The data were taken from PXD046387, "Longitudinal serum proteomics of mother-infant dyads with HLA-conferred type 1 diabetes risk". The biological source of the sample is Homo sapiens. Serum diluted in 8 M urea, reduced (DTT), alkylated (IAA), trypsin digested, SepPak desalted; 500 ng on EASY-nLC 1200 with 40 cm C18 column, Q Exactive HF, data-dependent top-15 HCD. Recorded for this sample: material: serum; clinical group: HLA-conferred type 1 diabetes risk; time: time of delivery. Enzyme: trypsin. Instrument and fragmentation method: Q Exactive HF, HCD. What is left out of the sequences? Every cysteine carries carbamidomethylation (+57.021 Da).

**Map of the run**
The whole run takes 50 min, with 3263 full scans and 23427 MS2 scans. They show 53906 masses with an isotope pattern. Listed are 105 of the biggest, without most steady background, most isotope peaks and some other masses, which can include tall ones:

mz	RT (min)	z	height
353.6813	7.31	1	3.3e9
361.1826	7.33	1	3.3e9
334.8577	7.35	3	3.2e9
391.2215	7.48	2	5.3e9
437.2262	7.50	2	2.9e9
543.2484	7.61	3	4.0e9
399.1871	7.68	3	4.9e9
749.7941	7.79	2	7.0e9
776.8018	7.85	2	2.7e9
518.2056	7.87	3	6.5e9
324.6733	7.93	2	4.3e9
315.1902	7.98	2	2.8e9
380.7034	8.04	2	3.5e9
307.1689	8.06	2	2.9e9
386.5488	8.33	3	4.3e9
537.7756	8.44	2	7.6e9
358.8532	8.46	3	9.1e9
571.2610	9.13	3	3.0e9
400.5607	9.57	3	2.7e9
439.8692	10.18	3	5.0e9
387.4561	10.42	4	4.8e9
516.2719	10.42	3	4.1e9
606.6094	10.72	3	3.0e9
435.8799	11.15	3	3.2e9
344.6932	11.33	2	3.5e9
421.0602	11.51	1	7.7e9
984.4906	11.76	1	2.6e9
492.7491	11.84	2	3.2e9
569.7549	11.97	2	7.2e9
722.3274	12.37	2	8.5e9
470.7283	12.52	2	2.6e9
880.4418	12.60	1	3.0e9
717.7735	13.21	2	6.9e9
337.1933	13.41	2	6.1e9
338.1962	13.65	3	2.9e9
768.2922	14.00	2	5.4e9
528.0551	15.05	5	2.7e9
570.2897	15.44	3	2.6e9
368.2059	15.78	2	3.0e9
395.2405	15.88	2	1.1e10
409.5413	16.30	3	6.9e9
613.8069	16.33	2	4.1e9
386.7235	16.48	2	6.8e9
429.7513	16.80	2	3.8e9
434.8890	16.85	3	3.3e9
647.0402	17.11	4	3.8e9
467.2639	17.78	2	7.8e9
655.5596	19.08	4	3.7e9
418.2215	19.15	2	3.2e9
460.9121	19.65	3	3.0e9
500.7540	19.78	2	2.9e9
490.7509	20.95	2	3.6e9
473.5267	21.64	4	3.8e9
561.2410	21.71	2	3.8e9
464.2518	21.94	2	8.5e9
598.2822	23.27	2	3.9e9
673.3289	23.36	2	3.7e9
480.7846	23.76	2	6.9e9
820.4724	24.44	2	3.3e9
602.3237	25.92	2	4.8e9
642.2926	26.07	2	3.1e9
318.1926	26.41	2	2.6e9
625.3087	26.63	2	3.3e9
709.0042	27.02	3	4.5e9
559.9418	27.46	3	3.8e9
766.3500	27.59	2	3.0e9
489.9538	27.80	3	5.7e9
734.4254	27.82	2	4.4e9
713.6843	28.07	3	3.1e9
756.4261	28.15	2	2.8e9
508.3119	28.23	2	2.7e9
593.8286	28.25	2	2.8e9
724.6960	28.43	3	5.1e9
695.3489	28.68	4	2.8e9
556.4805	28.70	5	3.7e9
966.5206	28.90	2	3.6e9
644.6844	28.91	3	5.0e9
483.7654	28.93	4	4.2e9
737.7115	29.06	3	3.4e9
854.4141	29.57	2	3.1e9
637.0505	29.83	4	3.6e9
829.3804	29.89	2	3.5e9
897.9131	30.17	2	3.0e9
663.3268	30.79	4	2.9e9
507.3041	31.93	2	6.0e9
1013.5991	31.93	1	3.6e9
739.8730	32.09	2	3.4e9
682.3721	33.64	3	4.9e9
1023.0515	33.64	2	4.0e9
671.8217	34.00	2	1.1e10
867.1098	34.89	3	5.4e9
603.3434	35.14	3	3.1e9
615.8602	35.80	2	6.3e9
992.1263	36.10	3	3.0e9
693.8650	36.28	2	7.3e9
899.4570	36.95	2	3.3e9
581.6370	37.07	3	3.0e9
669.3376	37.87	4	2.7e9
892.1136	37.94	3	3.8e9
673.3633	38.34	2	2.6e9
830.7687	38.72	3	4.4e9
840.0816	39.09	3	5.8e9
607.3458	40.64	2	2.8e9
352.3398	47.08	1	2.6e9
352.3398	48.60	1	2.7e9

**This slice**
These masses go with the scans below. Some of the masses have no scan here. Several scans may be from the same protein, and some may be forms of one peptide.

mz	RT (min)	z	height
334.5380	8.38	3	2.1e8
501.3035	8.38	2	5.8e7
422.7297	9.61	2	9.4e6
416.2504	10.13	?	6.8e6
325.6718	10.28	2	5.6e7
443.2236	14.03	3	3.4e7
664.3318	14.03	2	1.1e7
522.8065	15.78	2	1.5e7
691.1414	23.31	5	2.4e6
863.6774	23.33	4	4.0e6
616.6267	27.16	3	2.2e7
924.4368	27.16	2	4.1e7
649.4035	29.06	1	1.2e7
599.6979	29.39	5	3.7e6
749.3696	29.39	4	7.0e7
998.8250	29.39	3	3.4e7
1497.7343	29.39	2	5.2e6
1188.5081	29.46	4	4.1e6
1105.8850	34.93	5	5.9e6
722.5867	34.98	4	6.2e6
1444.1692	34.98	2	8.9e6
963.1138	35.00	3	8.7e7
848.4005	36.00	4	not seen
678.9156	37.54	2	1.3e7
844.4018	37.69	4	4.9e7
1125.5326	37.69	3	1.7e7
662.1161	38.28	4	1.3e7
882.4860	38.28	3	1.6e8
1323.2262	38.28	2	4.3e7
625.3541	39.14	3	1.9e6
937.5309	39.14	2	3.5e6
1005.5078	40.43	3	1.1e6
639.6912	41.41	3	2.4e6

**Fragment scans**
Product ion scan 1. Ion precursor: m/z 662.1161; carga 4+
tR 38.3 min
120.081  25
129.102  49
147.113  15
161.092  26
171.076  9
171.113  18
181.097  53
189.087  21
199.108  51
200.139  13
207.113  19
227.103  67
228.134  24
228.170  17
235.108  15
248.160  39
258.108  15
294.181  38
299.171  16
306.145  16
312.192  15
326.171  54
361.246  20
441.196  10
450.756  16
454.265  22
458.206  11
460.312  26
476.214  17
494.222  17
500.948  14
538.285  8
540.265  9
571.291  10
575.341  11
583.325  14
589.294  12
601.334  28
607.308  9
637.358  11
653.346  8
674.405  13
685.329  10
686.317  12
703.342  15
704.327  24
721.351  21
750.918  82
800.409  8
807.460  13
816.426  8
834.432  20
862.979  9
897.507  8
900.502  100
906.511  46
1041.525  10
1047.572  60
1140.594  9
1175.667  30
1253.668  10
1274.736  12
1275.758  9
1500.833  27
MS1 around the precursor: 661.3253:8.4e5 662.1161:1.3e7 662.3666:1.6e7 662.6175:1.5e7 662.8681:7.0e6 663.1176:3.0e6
Peak identities: 147.113 is y1 +K, 248.160 is y2 +T, 361.246 is y3 +L, 460.312 is y4 +V, 575.341 is y5 +D, 674.405 is y6 +V, 900.502 is y8 +PE, 450.756 is y8^2, 1047.572 is y9 +F, 1175.667 is y10 +K, 1274.736 is y11 +V, 1500.833 is y13 +PE, 750.918 is y13^2, 500.948 is y13^3, 807.460 is y14^2 +L, 906.511 is y16^2 +PT, 189.087 is b2 +TS, 494.222 is b5 +SFA, 607.308 is b6 +L, 721.351 is b7 +N, 834.432 is b8 +L, 129.102 is y1-H2O, 897.507 is y16-H2O^2, 171.076 is b2-H2O, 258.108 is b3-H2O, 476.214 is b5-H2O, 589.294 is b6-H2O, 703.342 is b7-H2O, 704.327 is b7-NH3, 816.426 is b8-H2O, 161.092 is a2, 171.113 is PT-CO internal, 181.097 is PT-H2O internal, 199.108 is PT internal, 200.139 is LN-CO internal, 207.113 is SF-CO internal, 227.103 is PE internal, 228.134 is LN internal, 228.170 is VK internal, 235.108 is SF internal, 294.181 is LPT-H2O internal, 299.171 is ALN internal, 306.145 is SFA internal, 312.192 is LPT internal, 326.171 is PEV internal, 441.196 is PEVD internal, 454.265 is PEVK internal, 538.285 is PTLPE internal, 540.265 is PEVDV internal, 601.334 is PEVKF internal, 637.358 is PTLPEV internal, 653.346 is PEVDVL internal, 120.081 is immonium F
Best match: TSSFALNLPTLPEVKFPEVDVLTK
Conf.: very high
Competing matches: -
Source protein: Apolipoprotein B-100 (APOB, P04114)

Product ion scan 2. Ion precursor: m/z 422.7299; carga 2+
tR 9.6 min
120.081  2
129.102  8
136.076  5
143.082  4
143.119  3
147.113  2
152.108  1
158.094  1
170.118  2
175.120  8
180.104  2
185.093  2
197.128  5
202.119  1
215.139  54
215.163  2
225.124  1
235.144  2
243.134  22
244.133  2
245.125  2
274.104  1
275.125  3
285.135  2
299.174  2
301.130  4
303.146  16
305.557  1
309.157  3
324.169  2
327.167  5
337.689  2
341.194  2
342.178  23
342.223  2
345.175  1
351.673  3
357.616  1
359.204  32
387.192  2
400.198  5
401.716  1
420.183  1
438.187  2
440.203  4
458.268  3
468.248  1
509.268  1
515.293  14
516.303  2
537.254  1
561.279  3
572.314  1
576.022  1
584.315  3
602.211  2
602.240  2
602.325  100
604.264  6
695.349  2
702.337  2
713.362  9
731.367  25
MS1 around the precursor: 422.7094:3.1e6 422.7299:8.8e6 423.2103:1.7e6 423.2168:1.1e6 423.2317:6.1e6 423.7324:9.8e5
Peak identities: 175.120 is y1 +R, 387.192 is y3 +DP, 515.293 is y4 +K, 602.325 is y5 +S, 731.367 is y6 +E, 243.134 is b2 +IE, 458.268 is b4 +SK, 158.094 is y1-NH3, 584.315 is y5-H2O, 713.362 is y6-H2O, 225.124 is b2-H2O, 215.139 is a2, 327.167 is ESK-H2O internal, 345.175 is ESK internal
Best match: IESKDPR
Conf.: high
Competing matches: LEVAEQR, very low
Source protein: Ribitol-5-phosphate transferase FKTN (FKTN, O75072)

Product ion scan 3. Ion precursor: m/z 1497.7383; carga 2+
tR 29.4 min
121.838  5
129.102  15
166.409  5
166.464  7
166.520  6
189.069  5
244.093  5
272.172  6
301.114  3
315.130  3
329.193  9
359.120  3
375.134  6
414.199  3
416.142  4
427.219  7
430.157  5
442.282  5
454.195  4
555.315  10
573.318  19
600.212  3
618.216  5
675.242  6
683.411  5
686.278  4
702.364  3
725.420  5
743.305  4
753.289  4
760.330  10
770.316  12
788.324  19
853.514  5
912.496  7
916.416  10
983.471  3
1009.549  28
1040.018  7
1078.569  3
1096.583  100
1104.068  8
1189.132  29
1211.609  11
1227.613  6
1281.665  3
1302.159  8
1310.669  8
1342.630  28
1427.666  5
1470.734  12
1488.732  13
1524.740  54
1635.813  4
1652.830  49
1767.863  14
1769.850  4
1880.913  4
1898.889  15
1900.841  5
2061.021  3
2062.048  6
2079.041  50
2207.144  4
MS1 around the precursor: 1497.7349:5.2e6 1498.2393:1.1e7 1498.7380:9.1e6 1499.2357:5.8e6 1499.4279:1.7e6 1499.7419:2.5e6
Peak identities: 272.172 is y2 +PR, 329.193 is y3 +G, 442.282 is y4 +L, 573.318 is y5 +M, 702.364 is y6 +E, 912.496 is y8 +PL, 1009.549 is y9 +P, 1096.583 is y10 +S, 1211.609 is y11 +D, 1524.740 is y14 +PSE, 1652.830 is y15 +K, 1767.863 is y16 +D, 2079.041 is y19 +PTI, 1040.018 is y19^2, 2207.144 is y20 +K, 1104.068 is y20^2, 1189.132 is y22^2 +GL, 1310.669 is y24^2 +QD, 189.069 is b2 +GM, 375.134 is b4 +AD, 618.216 is b6 +QD, 675.242 is b7 +G, 788.324 is b8 +L, 916.416 is b9 +K, 1227.613 is b12 +PTI, 1342.630 is b13 +D, 1470.734 is b14 +K, 1898.889 is b18, 1078.569 is y10-H2O, 1635.813 is y15-NH3, 2061.021 is y19-H2O, 1302.159 is y24-NH3^2, 600.212 is b6-H2O, 770.316 is b8-H2O, 760.330 is a8, 1488.732 is precursor-H2O^2, 244.093 is DQ internal, 301.114 is QDG internal, 315.130 is ADQ internal, 359.120 is DQD internal, 414.199 is QDGL internal, 416.142 is DQDG internal, 427.219 is PTID internal, 430.157 is ADQD internal, 555.315 is PTIDK internal
Best match: GMADQDGLKPTIDKPSEDSPPLEMLGPR
Conf.: very high
Competing matches: -
Source protein: Inter-alpha-trypsin inhibitor heavy chain H1 (ITIH1, P19827)

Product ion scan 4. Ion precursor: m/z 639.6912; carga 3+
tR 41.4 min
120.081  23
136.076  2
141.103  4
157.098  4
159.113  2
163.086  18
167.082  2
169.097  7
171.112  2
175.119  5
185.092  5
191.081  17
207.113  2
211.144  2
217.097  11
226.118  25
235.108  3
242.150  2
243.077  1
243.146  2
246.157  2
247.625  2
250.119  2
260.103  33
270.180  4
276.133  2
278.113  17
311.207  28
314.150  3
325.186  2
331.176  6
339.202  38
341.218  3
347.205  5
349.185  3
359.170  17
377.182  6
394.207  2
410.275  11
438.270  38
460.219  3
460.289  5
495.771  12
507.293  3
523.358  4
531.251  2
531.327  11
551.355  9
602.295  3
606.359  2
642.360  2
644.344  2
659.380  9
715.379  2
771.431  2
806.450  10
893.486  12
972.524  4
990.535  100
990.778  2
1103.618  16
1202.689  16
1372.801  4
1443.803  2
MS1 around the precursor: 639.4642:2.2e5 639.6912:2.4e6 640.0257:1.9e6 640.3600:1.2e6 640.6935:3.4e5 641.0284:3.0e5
Peak identities: 175.119 is y1 +R, 246.157 is y2 +A, 347.205 is y3 +T, 460.289 is y4 +L, 531.327 is y5 +A, 659.380 is y6 +Q, 806.450 is y7 +F, 893.486 is y8 +S, 990.535 is y9 +P, 495.771 is y9^2, 1103.618 is y10 +I, 1202.689 is y11 +V, 1372.801 is y13 +GI, 191.081 is b1 +(+43.01)-F, 278.113 is b2 +S, 377.182 is b3 +V, 602.295 is b6 +PAG, 715.379 is b7 +I, 642.360 is y6-NH3, 972.524 is y9-H2O, 260.103 is b2-H2O, 359.170 is b3-H2O, 163.086 is a1, 250.119 is a2, 349.185 is a3, 141.103 is PA-CO internal, 157.098 is PS-CO internal, 167.082 is PS-H2O internal, 169.097 is PA internal, 171.112 is GI internal, 185.092 is PS internal, 207.113 is SF-CO internal, 211.144 is IP internal, 217.097 is SF-H2O internal, 226.118 is PAG internal, 235.108 is SF internal, 242.150 is AGI internal, 270.180 is GIV internal, 276.133 is FQ internal, 325.186 is VPAG internal, 339.202 is PAGI internal, 341.218 is AGIV internal, 438.270 is PAGIV internal, 460.219 is PSFQ internal, 551.355 is PAGIVI internal, 644.344 is PSFQAL internal, 120.081 is immonium F
Best match: (+43.01)-FSVPAGIVIPSFQALTAR
Conf.: high
Competing matches: -
Source protein: Apolipoprotein B-100 (APOB, P04114)

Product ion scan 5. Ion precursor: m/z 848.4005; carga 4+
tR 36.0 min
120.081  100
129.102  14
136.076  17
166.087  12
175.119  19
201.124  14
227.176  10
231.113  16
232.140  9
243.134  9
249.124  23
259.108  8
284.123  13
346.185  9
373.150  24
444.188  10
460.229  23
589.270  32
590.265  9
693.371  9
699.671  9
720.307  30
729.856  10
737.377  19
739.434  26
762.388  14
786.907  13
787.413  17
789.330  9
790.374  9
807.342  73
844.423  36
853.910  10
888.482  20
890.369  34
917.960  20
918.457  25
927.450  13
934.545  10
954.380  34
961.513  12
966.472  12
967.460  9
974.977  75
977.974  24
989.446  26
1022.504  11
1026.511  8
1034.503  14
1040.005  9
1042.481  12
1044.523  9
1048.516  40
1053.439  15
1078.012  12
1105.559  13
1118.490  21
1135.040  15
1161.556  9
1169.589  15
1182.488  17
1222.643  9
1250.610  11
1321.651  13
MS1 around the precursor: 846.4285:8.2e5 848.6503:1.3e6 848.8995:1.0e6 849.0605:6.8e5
Peak identities: 175.119 is y1 +R, 232.140 is y2 +G, 346.185 is y3 +N, 460.229 is y4 +N, 589.270 is y5 +E, 720.307 is y6 +M, 807.342 is y7 +S, 954.380 is y8 +M(+15.99), 1053.439 is y9 +V, 1182.488 is y10 +E, 961.513 is b8, 1222.643 is b11 +GFG, 737.377 is b13^2 +HN, 786.907 is b14^2 +V, 844.423 is b15^2 +D, 917.960 is b16^2 +F, 974.977 is b17^2 +N, 1048.516 is b18^2 +F, 1169.589 is b20^2 +LE, 789.330 is y7-H2O, 989.446 is y9-CH4SO, 1118.490 is y10-CH4SO, 966.472 is b17-NH3^2, 1040.005 is b18-NH3^2, 243.134 is LE internal, 120.081 is immonium F, 136.076 is immonium Y, 787.413 is b14^2 iso1, 918.457 is b16^2 iso1
Best match: GRFPLYNLGFGHNVDFNFLEVM(+15.99)SMENNGR
Conf.: very high
Competing matches: -
Source protein: Inter-alpha-trypsin inhibitor heavy chain H1 (ITIH1, P19827)

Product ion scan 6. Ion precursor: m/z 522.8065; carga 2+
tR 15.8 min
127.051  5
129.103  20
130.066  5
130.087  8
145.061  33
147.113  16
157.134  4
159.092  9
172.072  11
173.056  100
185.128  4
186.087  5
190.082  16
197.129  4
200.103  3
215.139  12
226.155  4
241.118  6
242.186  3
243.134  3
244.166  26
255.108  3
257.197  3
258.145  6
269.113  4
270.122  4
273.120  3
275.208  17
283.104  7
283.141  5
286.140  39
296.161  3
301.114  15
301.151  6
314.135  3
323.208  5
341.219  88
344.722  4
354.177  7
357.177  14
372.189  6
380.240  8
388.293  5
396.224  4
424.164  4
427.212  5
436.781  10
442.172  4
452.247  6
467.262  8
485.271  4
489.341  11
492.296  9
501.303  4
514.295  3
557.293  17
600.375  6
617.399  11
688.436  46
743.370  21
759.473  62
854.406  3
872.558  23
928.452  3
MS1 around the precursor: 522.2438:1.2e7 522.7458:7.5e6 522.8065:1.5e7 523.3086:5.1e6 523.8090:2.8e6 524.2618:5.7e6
Peak identities: 147.113 is y1 +K, 275.208 is y2 +K, 388.293 is y3 +I, 489.341 is y4 +T, 617.399 is y5 +Q, 688.436 is y6 +A, 344.722 is y6^2, 759.473 is y7 +A, 380.240 is y7^2, 872.558 is y8 +L, 436.781 is y8^2, 173.056 is b1 +(+43.01)-E, 286.140 is b2 +L, 357.177 is b3 +A, 129.103 is y1-H2O, 130.087 is y1-NH3, 257.197 is y2-H2O, 600.375 is y5-NH3, 145.061 is a1, 258.145 is a2, 514.295 is precursor-NH3^2, 157.134 is LA-CO internal, 185.128 is LA internal, 197.129 is TI-H2O internal, 200.103 is AQ internal, 215.139 is TI internal, 242.186 is IK internal, 283.141 is AQT-H2O internal, 301.151 is AQT internal, 372.189 is AAQT internal
Best match: (+43.01)-ELAAQTIKK
Conf.: high
Competing matches: -
Source protein: Inter-alpha-trypsin inhibitor heavy chain H1 (ITIH1, P19827)

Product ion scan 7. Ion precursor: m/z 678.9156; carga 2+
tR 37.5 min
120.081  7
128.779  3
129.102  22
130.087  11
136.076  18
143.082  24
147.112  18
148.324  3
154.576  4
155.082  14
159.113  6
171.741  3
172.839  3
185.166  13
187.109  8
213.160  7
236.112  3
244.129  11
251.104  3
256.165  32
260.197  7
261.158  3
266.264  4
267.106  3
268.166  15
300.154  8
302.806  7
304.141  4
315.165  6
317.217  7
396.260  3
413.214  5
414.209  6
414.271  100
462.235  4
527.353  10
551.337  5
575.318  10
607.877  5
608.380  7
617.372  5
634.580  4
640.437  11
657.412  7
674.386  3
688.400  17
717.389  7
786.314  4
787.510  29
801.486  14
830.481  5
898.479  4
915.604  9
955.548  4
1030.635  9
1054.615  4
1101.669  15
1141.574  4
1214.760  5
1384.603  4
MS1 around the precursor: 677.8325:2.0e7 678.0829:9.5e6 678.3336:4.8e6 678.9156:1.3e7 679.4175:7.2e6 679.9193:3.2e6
Peak identities: 147.112 is y1 +K, 260.197 is y2 +L, 317.217 is y3 +G, 414.271 is y4 +P, 527.353 is y5 +I, 640.437 is y6 +I, 787.510 is y7 +F, 915.604 is y8 +K, 1030.635 is y9 +D, 1101.669 is y10 +A, 551.337 is y10^2, 1214.760 is y11 +L, 607.877 is y11^2, 143.082 is b1 +(+43.01)-V, 256.165 is b2 +L, 717.389 is b6, 830.481 is b7 +I, 129.102 is y1-H2O, 130.087 is y1-NH3, 396.260 is y4-H2O, 155.082 is PG internal, 244.129 is DK internal, 261.158 is FI internal, 268.166 is IPG internal, 300.154 is LAD internal, 315.165 is ADK internal, 462.235 is ADKF internal, 120.081 is immonium F, 608.380 is y11^2 iso1
Best match: (+43.01)-VLADKFIIPGLK
Conf.: high
Competing matches: -
Source protein: Apolipoprotein B-100 (APOB, P04114)

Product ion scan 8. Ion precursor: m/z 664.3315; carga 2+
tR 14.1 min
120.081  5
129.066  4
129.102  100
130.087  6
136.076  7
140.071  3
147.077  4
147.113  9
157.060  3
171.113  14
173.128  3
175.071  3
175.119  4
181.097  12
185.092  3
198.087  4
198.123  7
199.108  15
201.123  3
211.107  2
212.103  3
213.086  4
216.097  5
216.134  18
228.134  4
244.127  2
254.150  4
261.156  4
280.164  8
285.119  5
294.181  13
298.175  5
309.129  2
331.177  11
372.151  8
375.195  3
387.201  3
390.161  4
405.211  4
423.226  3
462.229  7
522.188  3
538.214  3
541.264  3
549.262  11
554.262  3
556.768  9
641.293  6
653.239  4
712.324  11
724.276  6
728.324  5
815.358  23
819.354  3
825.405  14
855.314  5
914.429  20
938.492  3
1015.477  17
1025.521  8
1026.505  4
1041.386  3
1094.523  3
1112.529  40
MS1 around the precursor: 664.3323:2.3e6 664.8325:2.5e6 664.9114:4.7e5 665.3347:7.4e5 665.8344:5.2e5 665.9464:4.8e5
Peak identities: 147.113 is y1 +K, 294.181 is y2 +F, 423.226 is y3 +E, 554.262 is y4 +M, 641.293 is y5 +S, 728.324 is y6 +S, 815.358 is y7 +S, 914.429 is y8 +V, 1015.477 is y9 +T, 1112.529 is y10 +P, 556.768 is y10^2, 216.134 is b2 +SK, 129.102 is y1-H2O, 130.087 is y1-NH3, 405.211 is y3-H2O, 1094.523 is y10-H2O, 198.123 is b2-H2O, 199.108 is b2-NH3, 280.164 is PTV-H2O internal, 298.175 is PTV internal, 120.081 is immonium F
Best match: SKPTVSSSMEFK
Conf.: very high
Competing matches: -
Source protein: Apolipoprotein B-100 (APOB, P04114)

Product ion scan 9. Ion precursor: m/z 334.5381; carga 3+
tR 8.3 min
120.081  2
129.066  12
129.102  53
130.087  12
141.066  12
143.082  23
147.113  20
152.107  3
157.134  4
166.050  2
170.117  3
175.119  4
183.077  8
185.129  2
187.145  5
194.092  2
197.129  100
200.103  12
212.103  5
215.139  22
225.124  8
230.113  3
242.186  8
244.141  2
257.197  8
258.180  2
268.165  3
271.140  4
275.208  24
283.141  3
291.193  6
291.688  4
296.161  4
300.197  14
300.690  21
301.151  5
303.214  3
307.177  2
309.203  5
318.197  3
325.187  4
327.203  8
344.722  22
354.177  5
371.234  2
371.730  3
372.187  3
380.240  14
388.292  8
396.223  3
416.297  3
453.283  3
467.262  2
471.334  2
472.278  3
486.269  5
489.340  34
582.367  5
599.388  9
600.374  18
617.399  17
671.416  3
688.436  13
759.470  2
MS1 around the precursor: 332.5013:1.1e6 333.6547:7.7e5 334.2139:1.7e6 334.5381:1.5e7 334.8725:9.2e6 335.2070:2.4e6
Compared with scan 6, this peptide measures about 43.01 Da lighter. The peaks in common include that scan's y2, y3, y4, y5, y6, y6^2, y7 and y7^2.
Peak identities: 147.113 is y1 +K, 275.208 is y2 +K, 388.292 is y3 +I, 489.340 is y4 +T, 617.399 is y5 +Q, 309.203 is y5^2, 688.436 is y6 +A, 344.722 is y6^2, 759.470 is y7 +A, 380.240 is y7^2, 129.102 is y1-H2O, 130.087 is y1-NH3, 257.197 is y2-H2O, 258.180 is y2-NH3, 471.334 is y4-H2O, 599.388 is y5-H2O, 600.374 is y5-NH3, 300.197 is y5-H2O^2, 300.690 is y5-NH3^2, 671.416 is y6-NH3, 371.234 is y7-H2O^2, 371.730 is y7-NH3^2, 225.124 is b2-H2O, 296.161 is b3-H2O, 215.139 is a2, 143.082 is AA internal, 157.134 is LA-CO internal, 185.129 is LA internal, 200.103 is AQ internal, 212.103 is QT-H2O internal, 230.113 is QT internal, 242.186 is IK internal, 271.140 is AAQ internal, 283.141 is AQT-H2O internal, 301.151 is AQT internal, 372.187 is AAQT internal
Best match: ELAAQTIKK
Conf.: very high
Competing matches: -
Source protein: Inter-alpha-trypsin inhibitor heavy chain H1 (ITIH1, P19827)

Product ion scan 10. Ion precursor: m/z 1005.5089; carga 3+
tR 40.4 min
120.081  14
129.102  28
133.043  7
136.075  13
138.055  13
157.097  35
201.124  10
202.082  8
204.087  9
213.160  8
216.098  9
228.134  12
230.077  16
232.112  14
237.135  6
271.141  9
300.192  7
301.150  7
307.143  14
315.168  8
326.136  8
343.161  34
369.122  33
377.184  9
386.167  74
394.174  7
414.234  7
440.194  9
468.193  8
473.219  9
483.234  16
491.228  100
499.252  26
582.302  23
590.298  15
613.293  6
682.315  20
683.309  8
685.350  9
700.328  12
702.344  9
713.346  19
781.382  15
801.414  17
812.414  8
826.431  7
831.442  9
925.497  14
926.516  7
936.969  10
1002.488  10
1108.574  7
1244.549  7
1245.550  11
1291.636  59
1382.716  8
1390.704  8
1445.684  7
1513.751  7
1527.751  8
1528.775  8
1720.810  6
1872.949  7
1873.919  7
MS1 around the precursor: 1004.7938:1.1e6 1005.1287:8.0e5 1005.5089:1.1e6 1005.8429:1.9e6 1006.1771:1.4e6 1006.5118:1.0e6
Peak identities: 307.143 is y2 +CK, 394.174 is y3 +S, 491.228 is y4 +P, 590.298 is y5 +V, 831.442 is y7 +LQ, 1291.636 is y11, 1390.704 is y12 +V, 1527.751 is y13 +H, 1872.949 is y16 +PTF, 936.969 is y16^2, 1002.488 is y17^2 +M, 1108.574 is y19^2 +LV, 157.097 is b1 +(+43.01)-L, 271.141 is b2 +N, 386.167 is b3 +D, 499.252 is b4 +L, 613.293 is b5 +N, 700.328 is b6 +S, 473.219 is y4-H2O, 682.315 is b6-H2O, 683.309 is b6-NH3, 781.382 is b7-H2O, 129.102 is a1, 202.082 is NS internal, 213.160 is VL internal, 228.134 is LN internal, 230.077 is ND internal, 237.135 is HV internal, 300.192 is SVL internal, 301.150 is NSV internal, 315.168 is LNS internal, 343.161 is NDL internal, 414.234 is LNSV internal, 483.234 is PTFH internal, 582.302 is PTFHV internal, 702.344 is PFTDLQ internal, 120.081 is immonium F, 133.043 is immonium C(cam)
Best match: (+43.01)-LNDLNSVLVMPTFHVPFTDLQVPSCK
Conf.: high
Competing matches: -
Source protein: Apolipoprotein B-100 (APOB, P04114)

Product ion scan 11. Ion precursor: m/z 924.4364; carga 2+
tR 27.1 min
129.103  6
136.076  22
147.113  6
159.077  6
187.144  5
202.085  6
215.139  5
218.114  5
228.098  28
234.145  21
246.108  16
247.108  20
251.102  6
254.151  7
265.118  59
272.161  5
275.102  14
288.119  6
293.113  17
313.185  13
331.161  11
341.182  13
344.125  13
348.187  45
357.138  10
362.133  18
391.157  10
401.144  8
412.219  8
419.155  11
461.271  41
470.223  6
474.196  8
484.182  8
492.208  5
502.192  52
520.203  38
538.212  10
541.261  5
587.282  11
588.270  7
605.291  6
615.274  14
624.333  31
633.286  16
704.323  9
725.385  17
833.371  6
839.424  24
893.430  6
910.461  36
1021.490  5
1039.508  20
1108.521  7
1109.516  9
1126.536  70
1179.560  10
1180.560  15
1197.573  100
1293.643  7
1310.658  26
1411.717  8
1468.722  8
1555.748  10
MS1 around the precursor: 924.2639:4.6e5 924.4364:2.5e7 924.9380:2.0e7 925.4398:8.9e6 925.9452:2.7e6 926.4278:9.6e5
Peak identities: 147.113 is y1 +K, 234.145 is y2 +S, 348.187 is y3 +N, 461.271 is y4 +L, 624.333 is y5 +Y, 725.385 is y6 +T, 839.424 is y7 +N, 910.461 is y8 +A, 1039.508 is y9 +E, 1126.536 is y10 +S, 1197.573 is y11 +A, 1310.658 is y12 +I, 1411.717 is y13 +T, 1468.722 is y14 +G, 1555.748 is y15 +S, 293.113 is b2 +EY, 538.212 is b5 +SGT, 129.103 is y1-H2O, 331.161 is y3-NH3, 893.430 is y8-NH3, 1021.490 is y9-H2O, 1108.521 is y10-H2O, 1109.516 is y10-NH3, 1179.560 is y11-H2O, 1293.643 is y12-NH3, 275.102 is b2-H2O, 362.133 is b3-H2O, 419.155 is b4-H2O, 520.203 is b5-H2O, 633.286 is b6-H2O, 704.323 is b7-H2O, 265.118 is a2, 159.077 is GT internal, 187.144 is TI-CO internal, 215.139 is TI internal, 228.098 is SGT-H2O internal, 246.108 is SGT internal, 251.102 is YS internal, 254.151 is GTI-H2O internal, 272.161 is GTI internal, 288.119 is ASE internal, 136.076 is immonium Y
Best match: EYSGTIASEANTYLNSK
Conf.: very high
Competing matches: -
Source protein: Apolipoprotein B-100 (APOB, P04114)

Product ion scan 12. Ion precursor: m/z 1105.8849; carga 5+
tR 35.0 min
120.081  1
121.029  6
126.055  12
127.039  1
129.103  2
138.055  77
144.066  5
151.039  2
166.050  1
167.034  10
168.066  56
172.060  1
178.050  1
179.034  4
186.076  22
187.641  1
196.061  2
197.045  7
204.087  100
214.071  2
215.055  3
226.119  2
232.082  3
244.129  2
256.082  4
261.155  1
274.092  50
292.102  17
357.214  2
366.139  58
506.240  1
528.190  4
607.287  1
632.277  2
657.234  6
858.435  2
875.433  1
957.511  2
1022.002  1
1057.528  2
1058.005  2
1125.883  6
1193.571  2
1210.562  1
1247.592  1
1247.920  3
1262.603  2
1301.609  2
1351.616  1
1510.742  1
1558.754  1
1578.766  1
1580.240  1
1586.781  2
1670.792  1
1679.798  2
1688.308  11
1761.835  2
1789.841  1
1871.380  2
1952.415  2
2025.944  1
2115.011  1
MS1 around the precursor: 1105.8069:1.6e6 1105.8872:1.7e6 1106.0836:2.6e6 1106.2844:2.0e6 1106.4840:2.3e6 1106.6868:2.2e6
Peak identities: 261.155 is y2 +NK, 506.240 is y4 +NM, 607.287 is y5 +T, 244.129 is b2 +DK, 357.214 is b3 +I, 632.277 is b5 +CD, 858.435 is b7 +LL, 957.511 is b8 +V, 1022.002 is b17^2, 1057.528 is b18^2 +A, 129.103 is y1-H2O, 1761.835 is y15-H2O, 226.119 is b2-H2O, 2025.944 is b17-NH3, 138.055 is oxonium HexNAc fragment, 144.066 is oxonium HexNAc fragment, 168.066 is oxonium HexNAc-2H2O, 186.076 is oxonium HexNAc-H2O, 204.087 is oxonium HexNAc, 366.139 is oxonium HexHexNAc, 528.190 is oxonium Hex2HexNAc, 1125.883 is Y1^3, 1193.571 is Y2^3, 1247.592 is Y3^3, 1301.609 is Y4^3, 1586.781 is Y0^2, 1688.308 is Y1^2, 1789.841 is Y2^2, 120.081 is immonium F, 1247.920 is Y3^3 iso1
Best match: DKICDLLVANNHFAHFFAPQNLTNMNK carrying about 2353 Da of N-glycan of unsettled composition
Conf.: high
Competing matches: -
Source protein: Inter-alpha-trypsin inhibitor heavy chain H1 (ITIH1, P19827)

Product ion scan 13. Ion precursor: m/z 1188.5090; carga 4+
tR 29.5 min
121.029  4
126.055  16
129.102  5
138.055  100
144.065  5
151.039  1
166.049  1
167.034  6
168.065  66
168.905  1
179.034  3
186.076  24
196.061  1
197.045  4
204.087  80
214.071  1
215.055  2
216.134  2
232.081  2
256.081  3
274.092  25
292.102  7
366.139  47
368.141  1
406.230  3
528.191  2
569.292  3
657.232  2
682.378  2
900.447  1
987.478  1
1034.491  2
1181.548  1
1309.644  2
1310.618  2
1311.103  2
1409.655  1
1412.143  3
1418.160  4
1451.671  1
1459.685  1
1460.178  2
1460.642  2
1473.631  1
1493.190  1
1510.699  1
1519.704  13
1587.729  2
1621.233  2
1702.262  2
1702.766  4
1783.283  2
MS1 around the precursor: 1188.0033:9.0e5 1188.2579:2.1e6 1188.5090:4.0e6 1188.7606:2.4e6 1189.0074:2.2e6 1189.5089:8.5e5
Peak identities: 406.230 is y4, 569.292 is y5 +Y, 682.378 is y6 +L, 900.447 is y8 +SM, 987.478 is y9 +S, 216.134 is b2 +SK, 1034.491 is b10, 1181.548 is b11 +F, 1309.644 is b12 +K, 1587.729 is b14 +YD, 129.102 is y1-H2O, 138.055 is oxonium HexNAc fragment, 144.065 is oxonium HexNAc fragment, 168.065 is oxonium HexNAc-2H2O, 186.076 is oxonium HexNAc-H2O, 204.087 is oxonium HexNAc, 274.092 is oxonium NeuAc-H2O, 292.102 is oxonium NeuAc, 366.139 is oxonium HexHexNAc, 528.191 is oxonium Hex2HexNAc, 657.232 is oxonium HexHexNAcNeuAc, 1418.160 is Y0^2, 1519.704 is Y1^2, 1621.233 is Y2^2, 1702.262 is Y3^2, 1783.283 is Y4^2, 1702.766 is Y3^2 iso1
Best match: SKPTVSSSMEFKYDFN(+1913.68)SSMLYSTAK with an M+2 precursor
Conf.: high
Competing matches: -
Source protein: Apolipoprotein B-100 (APOB, P04114)

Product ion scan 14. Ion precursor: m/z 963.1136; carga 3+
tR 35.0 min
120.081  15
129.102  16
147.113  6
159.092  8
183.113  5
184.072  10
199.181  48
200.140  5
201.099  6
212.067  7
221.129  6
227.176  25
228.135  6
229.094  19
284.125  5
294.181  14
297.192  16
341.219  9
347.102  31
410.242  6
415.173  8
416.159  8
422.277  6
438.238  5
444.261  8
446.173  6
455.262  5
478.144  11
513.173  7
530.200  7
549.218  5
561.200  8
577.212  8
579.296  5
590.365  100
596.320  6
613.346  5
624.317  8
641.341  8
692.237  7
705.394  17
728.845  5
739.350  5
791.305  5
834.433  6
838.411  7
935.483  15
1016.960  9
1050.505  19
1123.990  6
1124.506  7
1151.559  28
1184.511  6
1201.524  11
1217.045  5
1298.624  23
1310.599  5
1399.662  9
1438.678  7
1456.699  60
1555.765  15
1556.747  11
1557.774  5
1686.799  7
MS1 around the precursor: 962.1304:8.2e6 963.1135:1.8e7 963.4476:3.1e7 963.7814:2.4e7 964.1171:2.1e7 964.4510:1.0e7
Peak identities: 147.113 is y1 +K, 294.181 is y2 +F, 422.277 is y3 +K, 590.365 is y5 +PA, 705.394 is y6 +D, 834.433 is y7 +E, 935.483 is y8 +T, 1050.505 is y9 +D, 1151.559 is y10 +T, 1298.624 is y11 +F, 1399.662 is y12 +T, 1456.699 is y13 +G, 728.845 is y13^2, 1555.765 is y14 +V, 1686.799 is y15 +M, 1016.960 is y18^2 +CAD, 1123.990 is y20^2 +DV, 1217.045 is y21^2 +W, 227.176 is b2 +LL, 341.219 is b3 +N, 455.262 is b4 +N, 641.341 is b5 +W, 1201.524 is b10, 129.102 is y1-H2O, 1438.678 is y13-H2O, 438.238 is b4-NH3, 624.317 is b5-NH3, 739.350 is b6-NH3, 838.411 is b7-NH3, 1184.511 is b10-NH3, 199.181 is a2, 613.346 is a5, 200.140 is AK internal, 201.099 is NN-CO internal, 228.135 is LN internal, 229.094 is NN internal, 284.125 is DPA internal, 297.192 is PAK internal, 347.102 is CAD internal, 415.173 is NNW internal, 416.159 is NWD internal, 444.261 is PAKF internal, 446.173 is DVCA internal, 478.144 is CADM internal, 530.200 is NNWD internal, 120.081 is immonium F, 159.092 is immonium W
Best match: LLNNWDVCADMVGTFTDTEDPAKFK
Conf.: very high
Competing matches: -
Source protein: Retinol-binding protein 4 (RBP4, P02753)

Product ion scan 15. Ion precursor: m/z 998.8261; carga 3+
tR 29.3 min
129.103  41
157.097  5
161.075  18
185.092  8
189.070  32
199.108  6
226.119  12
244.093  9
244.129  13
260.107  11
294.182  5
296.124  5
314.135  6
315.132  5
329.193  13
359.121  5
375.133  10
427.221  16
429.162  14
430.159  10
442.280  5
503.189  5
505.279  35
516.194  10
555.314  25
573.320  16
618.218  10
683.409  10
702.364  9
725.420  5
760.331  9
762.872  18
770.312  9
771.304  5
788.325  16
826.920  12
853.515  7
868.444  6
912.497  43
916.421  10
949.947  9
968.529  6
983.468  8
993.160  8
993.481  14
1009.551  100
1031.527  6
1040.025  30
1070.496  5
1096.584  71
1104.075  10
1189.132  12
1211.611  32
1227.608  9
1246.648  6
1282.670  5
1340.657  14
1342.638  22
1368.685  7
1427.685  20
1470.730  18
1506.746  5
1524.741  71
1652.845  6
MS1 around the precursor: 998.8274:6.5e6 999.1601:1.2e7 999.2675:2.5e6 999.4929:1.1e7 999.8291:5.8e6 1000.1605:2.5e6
Same neutral mass as scan 3, in a different charge state and at about the same time. Recurring here: that scan's y9, y10, y11, y14, y15, y19^2, y20^2 and y22^2.
Peak identities: 329.193 is y3 +GPR, 442.280 is y4 +L, 573.320 is y5 +M, 702.364 is y6 +E, 912.497 is y8 +PL, 1009.551 is y9 +P, 505.279 is y9^2, 1096.584 is y10 +S, 1211.611 is y11 +D, 1340.657 is y12 +E, 1427.685 is y13 +S, 1524.741 is y14 +P, 762.872 is y14^2, 1652.845 is y15 +K, 826.920 is y15^2, 1040.025 is y19^2, 1104.075 is y20^2 +K, 1189.132 is y22^2 +GL, 1246.648 is y23^2 +D, 189.070 is b2 +GM, 260.107 is b3 +A, 375.133 is b4 +D, 503.189 is b5 +Q, 618.218 is b6 +D, 788.325 is b8 +GL, 916.421 is b9 +K, 1227.608 is b12 +PTI, 1342.638 is b13 +D, 1470.730 is b14 +K, 949.947 is b18^2, 770.312 is b8-H2O, 771.304 is b8-NH3, 161.075 is a2, 760.331 is a8, 993.160 is precursor-NH3^3, 157.097 is PS-CO internal, 185.092 is PS internal, 199.108 is PT internal, 244.093 is DQ internal, 244.129 is DK internal, 296.124 is PSE-H2O internal, 314.135 is PSE internal, 315.132 is ADQ internal, 359.121 is DQD internal, 427.221 is PTID internal, 429.162 is PSED internal, 430.159 is ADQD internal, 516.194 is PSEDS internal, 555.314 is PTIDK internal
Best match: GMADQDGLKPTIDKPSEDSPPLEMLGPR
Conf.: very high
Competing matches: -
Source protein: Inter-alpha-trypsin inhibitor heavy chain H1 (ITIH1, P19827)

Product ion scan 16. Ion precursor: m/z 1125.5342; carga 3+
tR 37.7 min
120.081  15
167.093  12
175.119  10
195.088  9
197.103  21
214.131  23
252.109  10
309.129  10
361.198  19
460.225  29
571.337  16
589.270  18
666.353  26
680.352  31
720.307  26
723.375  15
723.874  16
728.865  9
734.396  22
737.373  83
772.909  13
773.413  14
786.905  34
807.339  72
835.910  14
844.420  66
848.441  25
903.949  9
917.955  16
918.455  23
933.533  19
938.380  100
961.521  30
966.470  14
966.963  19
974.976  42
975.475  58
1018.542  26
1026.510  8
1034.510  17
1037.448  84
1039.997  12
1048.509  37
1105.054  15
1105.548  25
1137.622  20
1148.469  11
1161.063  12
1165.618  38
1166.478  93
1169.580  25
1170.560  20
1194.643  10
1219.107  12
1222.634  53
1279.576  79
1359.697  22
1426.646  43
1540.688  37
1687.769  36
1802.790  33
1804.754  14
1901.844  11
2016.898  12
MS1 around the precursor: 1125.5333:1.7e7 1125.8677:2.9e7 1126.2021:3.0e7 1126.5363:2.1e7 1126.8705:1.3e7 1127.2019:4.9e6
Against scan 5, this peptide measures about 15.99 Da lighter. Shared peaks include scan 5's b17^2, b18^2, b20^2, y1, y4, y5, y6 and y7. Moved by the same mass: scan 5's y8 to 938.380, y9 to 1037.448.
Peak identities: 175.119 is y1 +R, 460.225 is y4 +NNG, 589.270 is y5 +E, 720.307 is y6 +M, 807.339 is y7 +S, 938.380 is y8 +M, 1037.448 is y9 +V, 1279.576 is y11 +LE, 1426.646 is y12 +F, 1540.688 is y13 +N, 1687.769 is y14 +F, 1802.790 is y15 +D, 1901.844 is y16 +V, 214.131 is b2 +GR, 361.198 is b3 +F, 571.337 is b5 +PL, 734.396 is b6 +Y, 848.441 is b7 +N, 961.521 is b8 +L, 1018.542 is b9 +G, 1165.618 is b10 +F, 1222.634 is b11 +G, 1359.697 is b12 +H, 680.352 is b12^2, 737.373 is b13^2 +N, 786.905 is b14^2 +V, 844.420 is b15^2 +D, 917.955 is b16^2 +F, 974.976 is b17^2 +N, 1048.509 is b18^2 +F, 1105.054 is b19^2 +L, 1169.580 is b20^2 +E, 1219.107 is b21^2 +V, 1148.469 is y10-H2O, 197.103 is b2-NH3, 728.865 is b13-NH3^2, 835.910 is b15-NH3^2, 966.470 is b17-NH3^2, 1039.997 is b18-NH3^2, 1161.063 is b20-NH3^2, 933.533 is a8, 1137.622 is a10, 1194.643 is a11, 167.093 is GH-CO internal, 195.088 is GH internal, 252.109 is HN internal, 309.129 is GHN internal, 120.081 is immonium F, 918.455 is b16^2 iso1, 966.963 is b17-NH3^2 iso1, 975.475 is b17^2 iso1, 1105.548 is b19^2 iso1
Best match: GRFPLYNLGFGHNVDFNFLEVMSMENNGR
Conf.: very high
Competing matches: -
Source protein: Inter-alpha-trypsin inhibitor heavy chain H1 (ITIH1, P19827)

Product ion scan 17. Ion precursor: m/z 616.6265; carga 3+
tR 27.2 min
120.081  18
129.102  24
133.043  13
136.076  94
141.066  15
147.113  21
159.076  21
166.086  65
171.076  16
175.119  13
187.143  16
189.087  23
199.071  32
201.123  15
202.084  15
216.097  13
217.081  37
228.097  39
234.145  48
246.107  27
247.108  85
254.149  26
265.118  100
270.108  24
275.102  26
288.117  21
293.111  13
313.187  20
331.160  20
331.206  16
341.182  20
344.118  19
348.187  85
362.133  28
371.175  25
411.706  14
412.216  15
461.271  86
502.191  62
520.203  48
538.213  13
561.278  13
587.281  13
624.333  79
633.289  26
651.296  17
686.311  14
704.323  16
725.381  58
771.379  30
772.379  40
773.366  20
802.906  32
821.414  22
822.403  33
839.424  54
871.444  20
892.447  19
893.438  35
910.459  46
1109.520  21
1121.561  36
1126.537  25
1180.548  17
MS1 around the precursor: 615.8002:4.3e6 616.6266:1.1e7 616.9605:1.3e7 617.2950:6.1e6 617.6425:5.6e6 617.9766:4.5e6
Same neutral mass as scan 11, at another charge and at about the same time. The peaks in common include scan 11's y2, y3, y4, y5, y6, y7, y8 and y10.
Peak identities: 147.113 is y1 +K, 234.145 is y2 +S, 348.187 is y3 +N, 461.271 is y4 +L, 624.333 is y5 +Y, 725.381 is y6 +T, 839.424 is y7 +N, 910.459 is y8 +A, 1126.537 is y10 +SE, 293.111 is b2 +EY, 538.213 is b5 +SGT, 651.296 is b6 +I, 129.102 is y1-H2O, 331.160 is y3-NH3, 166.086 is y3-NH3^2, 821.414 is y7-H2O, 822.403 is y7-NH3, 411.706 is y7-NH3^2, 892.447 is y8-H2O, 893.438 is y8-NH3, 1180.548 is y11-NH3, 275.102 is b2-H2O, 362.133 is b3-H2O, 520.203 is b5-H2O, 633.289 is b6-H2O, 704.323 is b7-H2O, 265.118 is a2, 141.066 is GT-H2O internal, 159.076 is GT internal, 189.087 is SE-CO internal, 199.071 is SE-H2O internal, 216.097 is NT internal, 217.081 is SE internal, 228.097 is SGT-H2O internal, 246.107 is SGT internal, 270.108 is ASE-H2O internal, 288.117 is ASE internal, 136.076 is immonium Y
Best match: EYSGTIASEANTYLNSK
Conf.: very high
Competing matches: -
Source protein: Apolipoprotein B-100 (APOB, P04114)

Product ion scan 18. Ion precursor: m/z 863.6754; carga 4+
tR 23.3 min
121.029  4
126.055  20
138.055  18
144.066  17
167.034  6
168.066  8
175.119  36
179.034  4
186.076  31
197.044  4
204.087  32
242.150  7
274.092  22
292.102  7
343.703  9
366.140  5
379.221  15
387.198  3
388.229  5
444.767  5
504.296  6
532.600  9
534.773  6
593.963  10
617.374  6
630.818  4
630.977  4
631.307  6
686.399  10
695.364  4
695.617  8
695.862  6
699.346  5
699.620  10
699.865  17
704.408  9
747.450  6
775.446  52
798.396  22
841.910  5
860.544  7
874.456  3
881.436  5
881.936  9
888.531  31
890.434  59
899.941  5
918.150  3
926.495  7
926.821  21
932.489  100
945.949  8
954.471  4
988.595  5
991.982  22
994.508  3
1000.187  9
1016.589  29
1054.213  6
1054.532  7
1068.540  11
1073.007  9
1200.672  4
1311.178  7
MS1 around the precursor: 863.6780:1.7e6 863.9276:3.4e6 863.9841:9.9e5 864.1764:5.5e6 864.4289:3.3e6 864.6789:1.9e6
Peak identities: 175.119 is y1 +R, 387.198 is y3 +PD, 630.818 is y11^2, 699.346 is y12^2 +H, 798.396 is y14^2 +PT, 532.600 is y14^3, 841.910 is y15^2 +S, 890.434 is y16^2 +P, 593.963 is y16^3, 954.471 is y17^2 +Q, 504.296 is b4, 617.374 is b5 +L, 704.408 is b6 +S, 775.446 is b7 +A, 388.229 is b7^2, 888.531 is b8 +L, 444.767 is b8^2, 1016.589 is b9 +Q, 1200.672 is b11 +PS, 1311.178 is b24^2, 874.456 is b24^3, 881.436 is y16-H2O^2, 945.949 is y17-NH3^2, 686.399 is b6-H2O, 343.703 is b6-H2O^2, 379.221 is b7-H2O^2, 747.450 is a7, 988.595 is a9, 138.055 is oxonium HexNAc fragment, 144.066 is oxonium HexNAc fragment, 168.066 is oxonium HexNAc-2H2O, 186.076 is oxonium HexNAc-H2O, 204.087 is oxonium HexNAc, 274.092 is oxonium NeuAc-H2O, 292.102 is oxonium NeuAc, 366.140 is oxonium HexHexNAc, 699.620 is Y0^4, 932.489 is Y0^3, 1000.187 is Y1^3, 242.150 is LQ internal, 699.865 is Y0^4 iso1, 881.936 is y16-H2O^2 iso1
Best match: RTFVLSALQPSPTHSSSNTQRLPDR and O-linked sugar of composition HexNAc1Hex1NeuAc1 (+656.228 Da), position not fixed by the fragments
Conf.: high
Competing matches: -
Source protein: Inter-alpha-trypsin inhibitor heavy chain H1 (ITIH1, P19827)

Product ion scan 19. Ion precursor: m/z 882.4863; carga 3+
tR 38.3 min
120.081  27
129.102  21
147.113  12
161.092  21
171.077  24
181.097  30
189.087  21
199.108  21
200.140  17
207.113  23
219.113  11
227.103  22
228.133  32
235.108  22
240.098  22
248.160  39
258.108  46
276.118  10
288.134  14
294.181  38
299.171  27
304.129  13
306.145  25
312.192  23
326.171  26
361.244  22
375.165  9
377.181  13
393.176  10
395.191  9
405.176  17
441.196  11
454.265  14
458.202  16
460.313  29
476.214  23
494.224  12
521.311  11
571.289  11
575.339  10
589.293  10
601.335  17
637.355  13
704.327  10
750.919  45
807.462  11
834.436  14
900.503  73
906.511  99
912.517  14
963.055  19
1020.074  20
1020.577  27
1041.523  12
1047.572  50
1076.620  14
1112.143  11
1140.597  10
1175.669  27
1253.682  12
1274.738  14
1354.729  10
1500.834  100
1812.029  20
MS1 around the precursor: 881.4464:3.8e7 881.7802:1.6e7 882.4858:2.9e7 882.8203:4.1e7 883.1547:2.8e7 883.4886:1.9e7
The same neutral mass as scan 1, at another charge and at about the same time. Recurring here: scan 1's y8, y9, y10, y11, y13, y13^2, y14^2 and y16^2.
Peak identities: 147.113 is y1 +K, 248.160 is y2 +T, 361.244 is y3 +L, 460.313 is y4 +V, 575.339 is y5 +D, 900.503 is y8 +PEV, 1047.572 is y9 +F, 1175.669 is y10 +K, 1274.738 is y11 +V, 1500.834 is y13 +PE, 750.919 is y13^2, 807.462 is y14^2 +L, 1812.029 is y16 +PT, 906.511 is y16^2, 963.055 is y17^2 +L, 1020.074 is y18^2 +N, 1076.620 is y19^2 +L, 1112.143 is y20^2 +A, 189.087 is b2 +TS, 276.118 is b3 +S, 494.224 is b5 +FA, 834.436 is b8 +LNL, 129.102 is y1-H2O, 171.077 is b2-H2O, 258.108 is b3-H2O, 405.176 is b4-H2O, 476.214 is b5-H2O, 589.293 is b6-H2O, 704.327 is b7-NH3, 161.092 is a2, 181.097 is PT-H2O internal, 199.108 is PT internal, 200.140 is LN-CO internal, 207.113 is SF-CO internal, 219.113 is FA internal, 227.103 is PE internal, 228.133 is LN internal, 235.108 is SF internal, 288.134 is SFA-H2O internal, 294.181 is LPT-H2O internal, 299.171 is ALN internal, 306.145 is SFA internal, 312.192 is LPT internal, 326.171 is PEV internal, 393.176 is SSFA internal, 441.196 is PEVD internal, 454.265 is PEVK internal, 601.335 is PEVKF internal, 637.355 is PTLPEV internal, 120.081 is immonium F, 1020.577 is y18^2 iso1
Best match: TSSFALNLPTLPEVKFPEVDVLTK
Conf.: very high
Competing matches: -
Source protein: Apolipoprotein B-100 (APOB, P04114)

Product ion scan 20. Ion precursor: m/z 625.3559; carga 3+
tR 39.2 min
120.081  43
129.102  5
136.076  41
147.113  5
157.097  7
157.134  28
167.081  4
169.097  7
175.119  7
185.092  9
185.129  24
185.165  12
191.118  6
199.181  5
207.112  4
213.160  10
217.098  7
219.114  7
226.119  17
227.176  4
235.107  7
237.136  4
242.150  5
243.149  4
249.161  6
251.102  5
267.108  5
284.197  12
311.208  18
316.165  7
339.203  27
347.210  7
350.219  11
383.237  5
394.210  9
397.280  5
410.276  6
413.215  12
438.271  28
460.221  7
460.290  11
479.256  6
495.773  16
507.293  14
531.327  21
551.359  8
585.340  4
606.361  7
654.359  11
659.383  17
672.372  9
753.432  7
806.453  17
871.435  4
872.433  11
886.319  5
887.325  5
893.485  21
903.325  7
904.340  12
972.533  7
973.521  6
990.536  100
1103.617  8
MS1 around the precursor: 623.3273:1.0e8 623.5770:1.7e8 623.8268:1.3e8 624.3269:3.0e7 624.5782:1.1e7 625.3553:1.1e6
Relative to scan 4, the neutral mass is about 43.01 Da lighter. The peaks in common include scan 4's y4, y5, y6, y7, y8, y9, y9^2 and y10. Shifted by that mass: scan 4's b2 to 235.107, b7 to 672.372.
Peak identities: 175.119 is y1 +R, 460.290 is y4 +LTA, 531.327 is y5 +A, 659.383 is y6 +Q, 806.453 is y7 +F, 893.485 is y8 +S, 990.536 is y9 +P, 495.773 is y9^2, 1103.617 is y10 +I, 235.107 is b2 +FS, 672.372 is b7, 972.533 is y9-H2O, 973.521 is y9-NH3, 217.098 is b2-H2O, 316.165 is b3-H2O, 413.215 is b4-H2O, 654.359 is b7-H2O, 753.432 is b8-H2O, 207.112 is a2, 157.097 is PS-CO internal, 157.134 is AL-CO internal, 167.081 is PS-H2O internal, 169.097 is PA internal, 185.092 is PS internal, 185.129 is AL internal, 185.165 is IV-CO internal, 213.160 is IV internal, 226.119 is PAG internal, 242.150 is AGI internal, 339.203 is PAGI internal, 438.271 is PAGIV internal, 460.221 is PSFQ internal, 551.359 is PAGIVI internal, 120.081 is immonium F
Best match: FSVPAGIVIPSFQALTAR
Conf.: very high
Competing matches: -
Source protein: Apolipoprotein B-100 (APOB, P04114)

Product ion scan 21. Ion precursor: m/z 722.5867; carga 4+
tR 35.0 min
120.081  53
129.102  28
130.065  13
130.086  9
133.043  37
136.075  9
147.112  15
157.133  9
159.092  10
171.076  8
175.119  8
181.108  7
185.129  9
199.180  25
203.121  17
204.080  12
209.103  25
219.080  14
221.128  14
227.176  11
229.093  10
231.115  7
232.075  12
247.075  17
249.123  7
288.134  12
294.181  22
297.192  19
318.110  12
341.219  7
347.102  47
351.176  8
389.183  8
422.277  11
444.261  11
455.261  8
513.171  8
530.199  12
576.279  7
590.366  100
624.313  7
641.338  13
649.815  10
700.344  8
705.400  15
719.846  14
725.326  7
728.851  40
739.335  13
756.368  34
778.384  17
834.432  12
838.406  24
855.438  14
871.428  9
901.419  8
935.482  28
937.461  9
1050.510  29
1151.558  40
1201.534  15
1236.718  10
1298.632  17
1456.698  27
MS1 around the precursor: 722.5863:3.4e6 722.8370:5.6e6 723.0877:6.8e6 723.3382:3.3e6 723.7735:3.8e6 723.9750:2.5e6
The same neutral mass as scan 14, at another charge and at about the same time. The peaks in common include that scan's y6, y7, y8, y9, y10, y11, y13 and y13^2.
Peak identities: 147.112 is y1 +K, 294.181 is y2 +F, 422.277 is y3 +K, 590.366 is y5 +PA, 705.400 is y6 +D, 834.432 is y7 +E, 935.482 is y8 +T, 1050.510 is y9 +D, 1151.558 is y10 +T, 576.279 is y10^2, 1298.632 is y11 +F, 649.815 is y11^2, 700.344 is y12^2 +T, 1456.698 is y13 +G, 728.851 is y13^2, 778.384 is y14^2 +V, 901.419 is y16^2 +DM, 227.176 is b2 +LL, 341.219 is b3 +N, 455.261 is b4 +N, 641.338 is b5 +W, 756.368 is b6 +D, 855.438 is b7 +V, 1201.534 is b10 +CAD, 129.102 is y1-H2O, 130.086 is y1-NH3, 719.846 is y13-H2O^2, 624.313 is b5-NH3, 739.335 is b6-NH3, 838.406 is b7-NH3, 199.180 is a2, 203.121 is MV-CO internal, 204.080 is CA-CO internal, 219.080 is DM-CO internal, 221.128 is TF-CO internal, 229.093 is NN internal, 231.115 is MV internal, 232.075 is CA internal, 247.075 is DM internal, 249.123 is TF internal, 297.192 is PAK internal, 318.110 is ADM internal, 347.102 is CAD internal, 389.183 is MVGT internal, 444.261 is PAKF internal, 530.199 is NNWD internal, 120.081 is immonium F, 133.043 is immonium C(cam), 159.092 is immonium W
Best match: LLNNWDVCADMVGTFTDTEDPAKFK
Conf.: very high
Competing matches: -
Source protein: Retinol-binding protein 4 (RBP4, P02753)

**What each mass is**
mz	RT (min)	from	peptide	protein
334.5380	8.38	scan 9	ELAAQTIKK	ITIH1
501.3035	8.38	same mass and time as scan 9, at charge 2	ELAAQTIKK	ITIH1
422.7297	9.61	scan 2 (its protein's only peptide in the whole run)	IESKDPR	FKTN (rests on one peptide)
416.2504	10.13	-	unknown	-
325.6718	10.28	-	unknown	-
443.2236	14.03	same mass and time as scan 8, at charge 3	SKPTVSSSMEFK	APOB
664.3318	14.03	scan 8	SKPTVSSSMEFK	APOB
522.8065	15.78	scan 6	(+43.01)-ELAAQTIKK	ITIH1
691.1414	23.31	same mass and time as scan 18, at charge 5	RTFVLSALQPSPTHSSSNTQRLPDR and O-linked sugar of composition HexNAc1Hex1NeuAc1 (+656.228 Da), position not fixed by the fragments	ITIH1
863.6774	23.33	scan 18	RTFVLSALQPSPTHSSSNTQRLPDR with O-linked sugar of composition HexNAc1Hex1NeuAc1 (+656.228 Da) (unlocalised)	ITIH1
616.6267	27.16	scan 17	EYSGTIASEANTYLNSK	APOB
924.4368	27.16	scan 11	EYSGTIASEANTYLNSK	APOB
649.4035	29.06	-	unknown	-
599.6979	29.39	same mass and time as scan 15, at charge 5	GMADQDGLKPTIDKPSEDSPPLEMLGPR	ITIH1
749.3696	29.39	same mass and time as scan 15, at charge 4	GMADQDGLKPTIDKPSEDSPPLEMLGPR	ITIH1
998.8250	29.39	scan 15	GMADQDGLKPTIDKPSEDSPPLEMLGPR	ITIH1
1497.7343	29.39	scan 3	GMADQDGLKPTIDKPSEDSPPLEMLGPR	ITIH1
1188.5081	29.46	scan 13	SKPTVSSSMEFKYDFN(+1913.68)SSMLYSTAK with an M+2 precursor	APOB
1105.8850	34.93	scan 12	DKICDLLVANNHFAHFFAPQNLTNMNK with an N-glycan of about 2353 Da, composition not settled	ITIH1
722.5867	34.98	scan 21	LLNNWDVCADMVGTFTDTEDPAKFK	RBP4
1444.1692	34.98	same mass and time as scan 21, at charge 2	LLNNWDVCADMVGTFTDTEDPAKFK	RBP4
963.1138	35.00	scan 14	LLNNWDVCADMVGTFTDTEDPAKFK	RBP4
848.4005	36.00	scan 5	GRFPLYNLGFGHNVDFNFLEVM(+15.99)SMENNGR	ITIH1
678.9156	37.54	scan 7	(+43.01)-VLADKFIIPGLK	APOB
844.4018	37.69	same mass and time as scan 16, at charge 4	GRFPLYNLGFGHNVDFNFLEVMSMENNGR	ITIH1
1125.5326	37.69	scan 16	GRFPLYNLGFGHNVDFNFLEVMSMENNGR	ITIH1
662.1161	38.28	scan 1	TSSFALNLPTLPEVKFPEVDVLTK	APOB
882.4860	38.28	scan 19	TSSFALNLPTLPEVKFPEVDVLTK	APOB
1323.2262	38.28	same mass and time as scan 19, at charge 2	TSSFALNLPTLPEVKFPEVDVLTK	APOB
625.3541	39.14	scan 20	FSVPAGIVIPSFQALTAR	APOB
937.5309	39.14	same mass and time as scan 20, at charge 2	FSVPAGIVIPSFQALTAR	APOB
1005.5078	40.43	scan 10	(+43.01)-LNDLNSVLVMPTFHVPFTDLQVPSCK	APOB
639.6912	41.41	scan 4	(+43.01)-FSVPAGIVIPSFQALTAR	APOB

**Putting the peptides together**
- Scans 1, 4, 7, 8, 10, 11, 13, 17, 19 and 20: 7 peptides of Apolipoprotein B-100 (APOB, P04114). These scans cover residues 3450-3474, 3508-3524, 3725-3762, 3776-3799 and 3869-3886 of its 4563 residues.
- Scans 3, 5, 6, 9, 12, 15, 16 and 18: 5 peptides of Inter-alpha-trypsin inhibitor heavy chain H1 (ITIH1, P19827). These scans cover residues 215-223, 265-291, 426-454 and 613-665 of its 911 residues.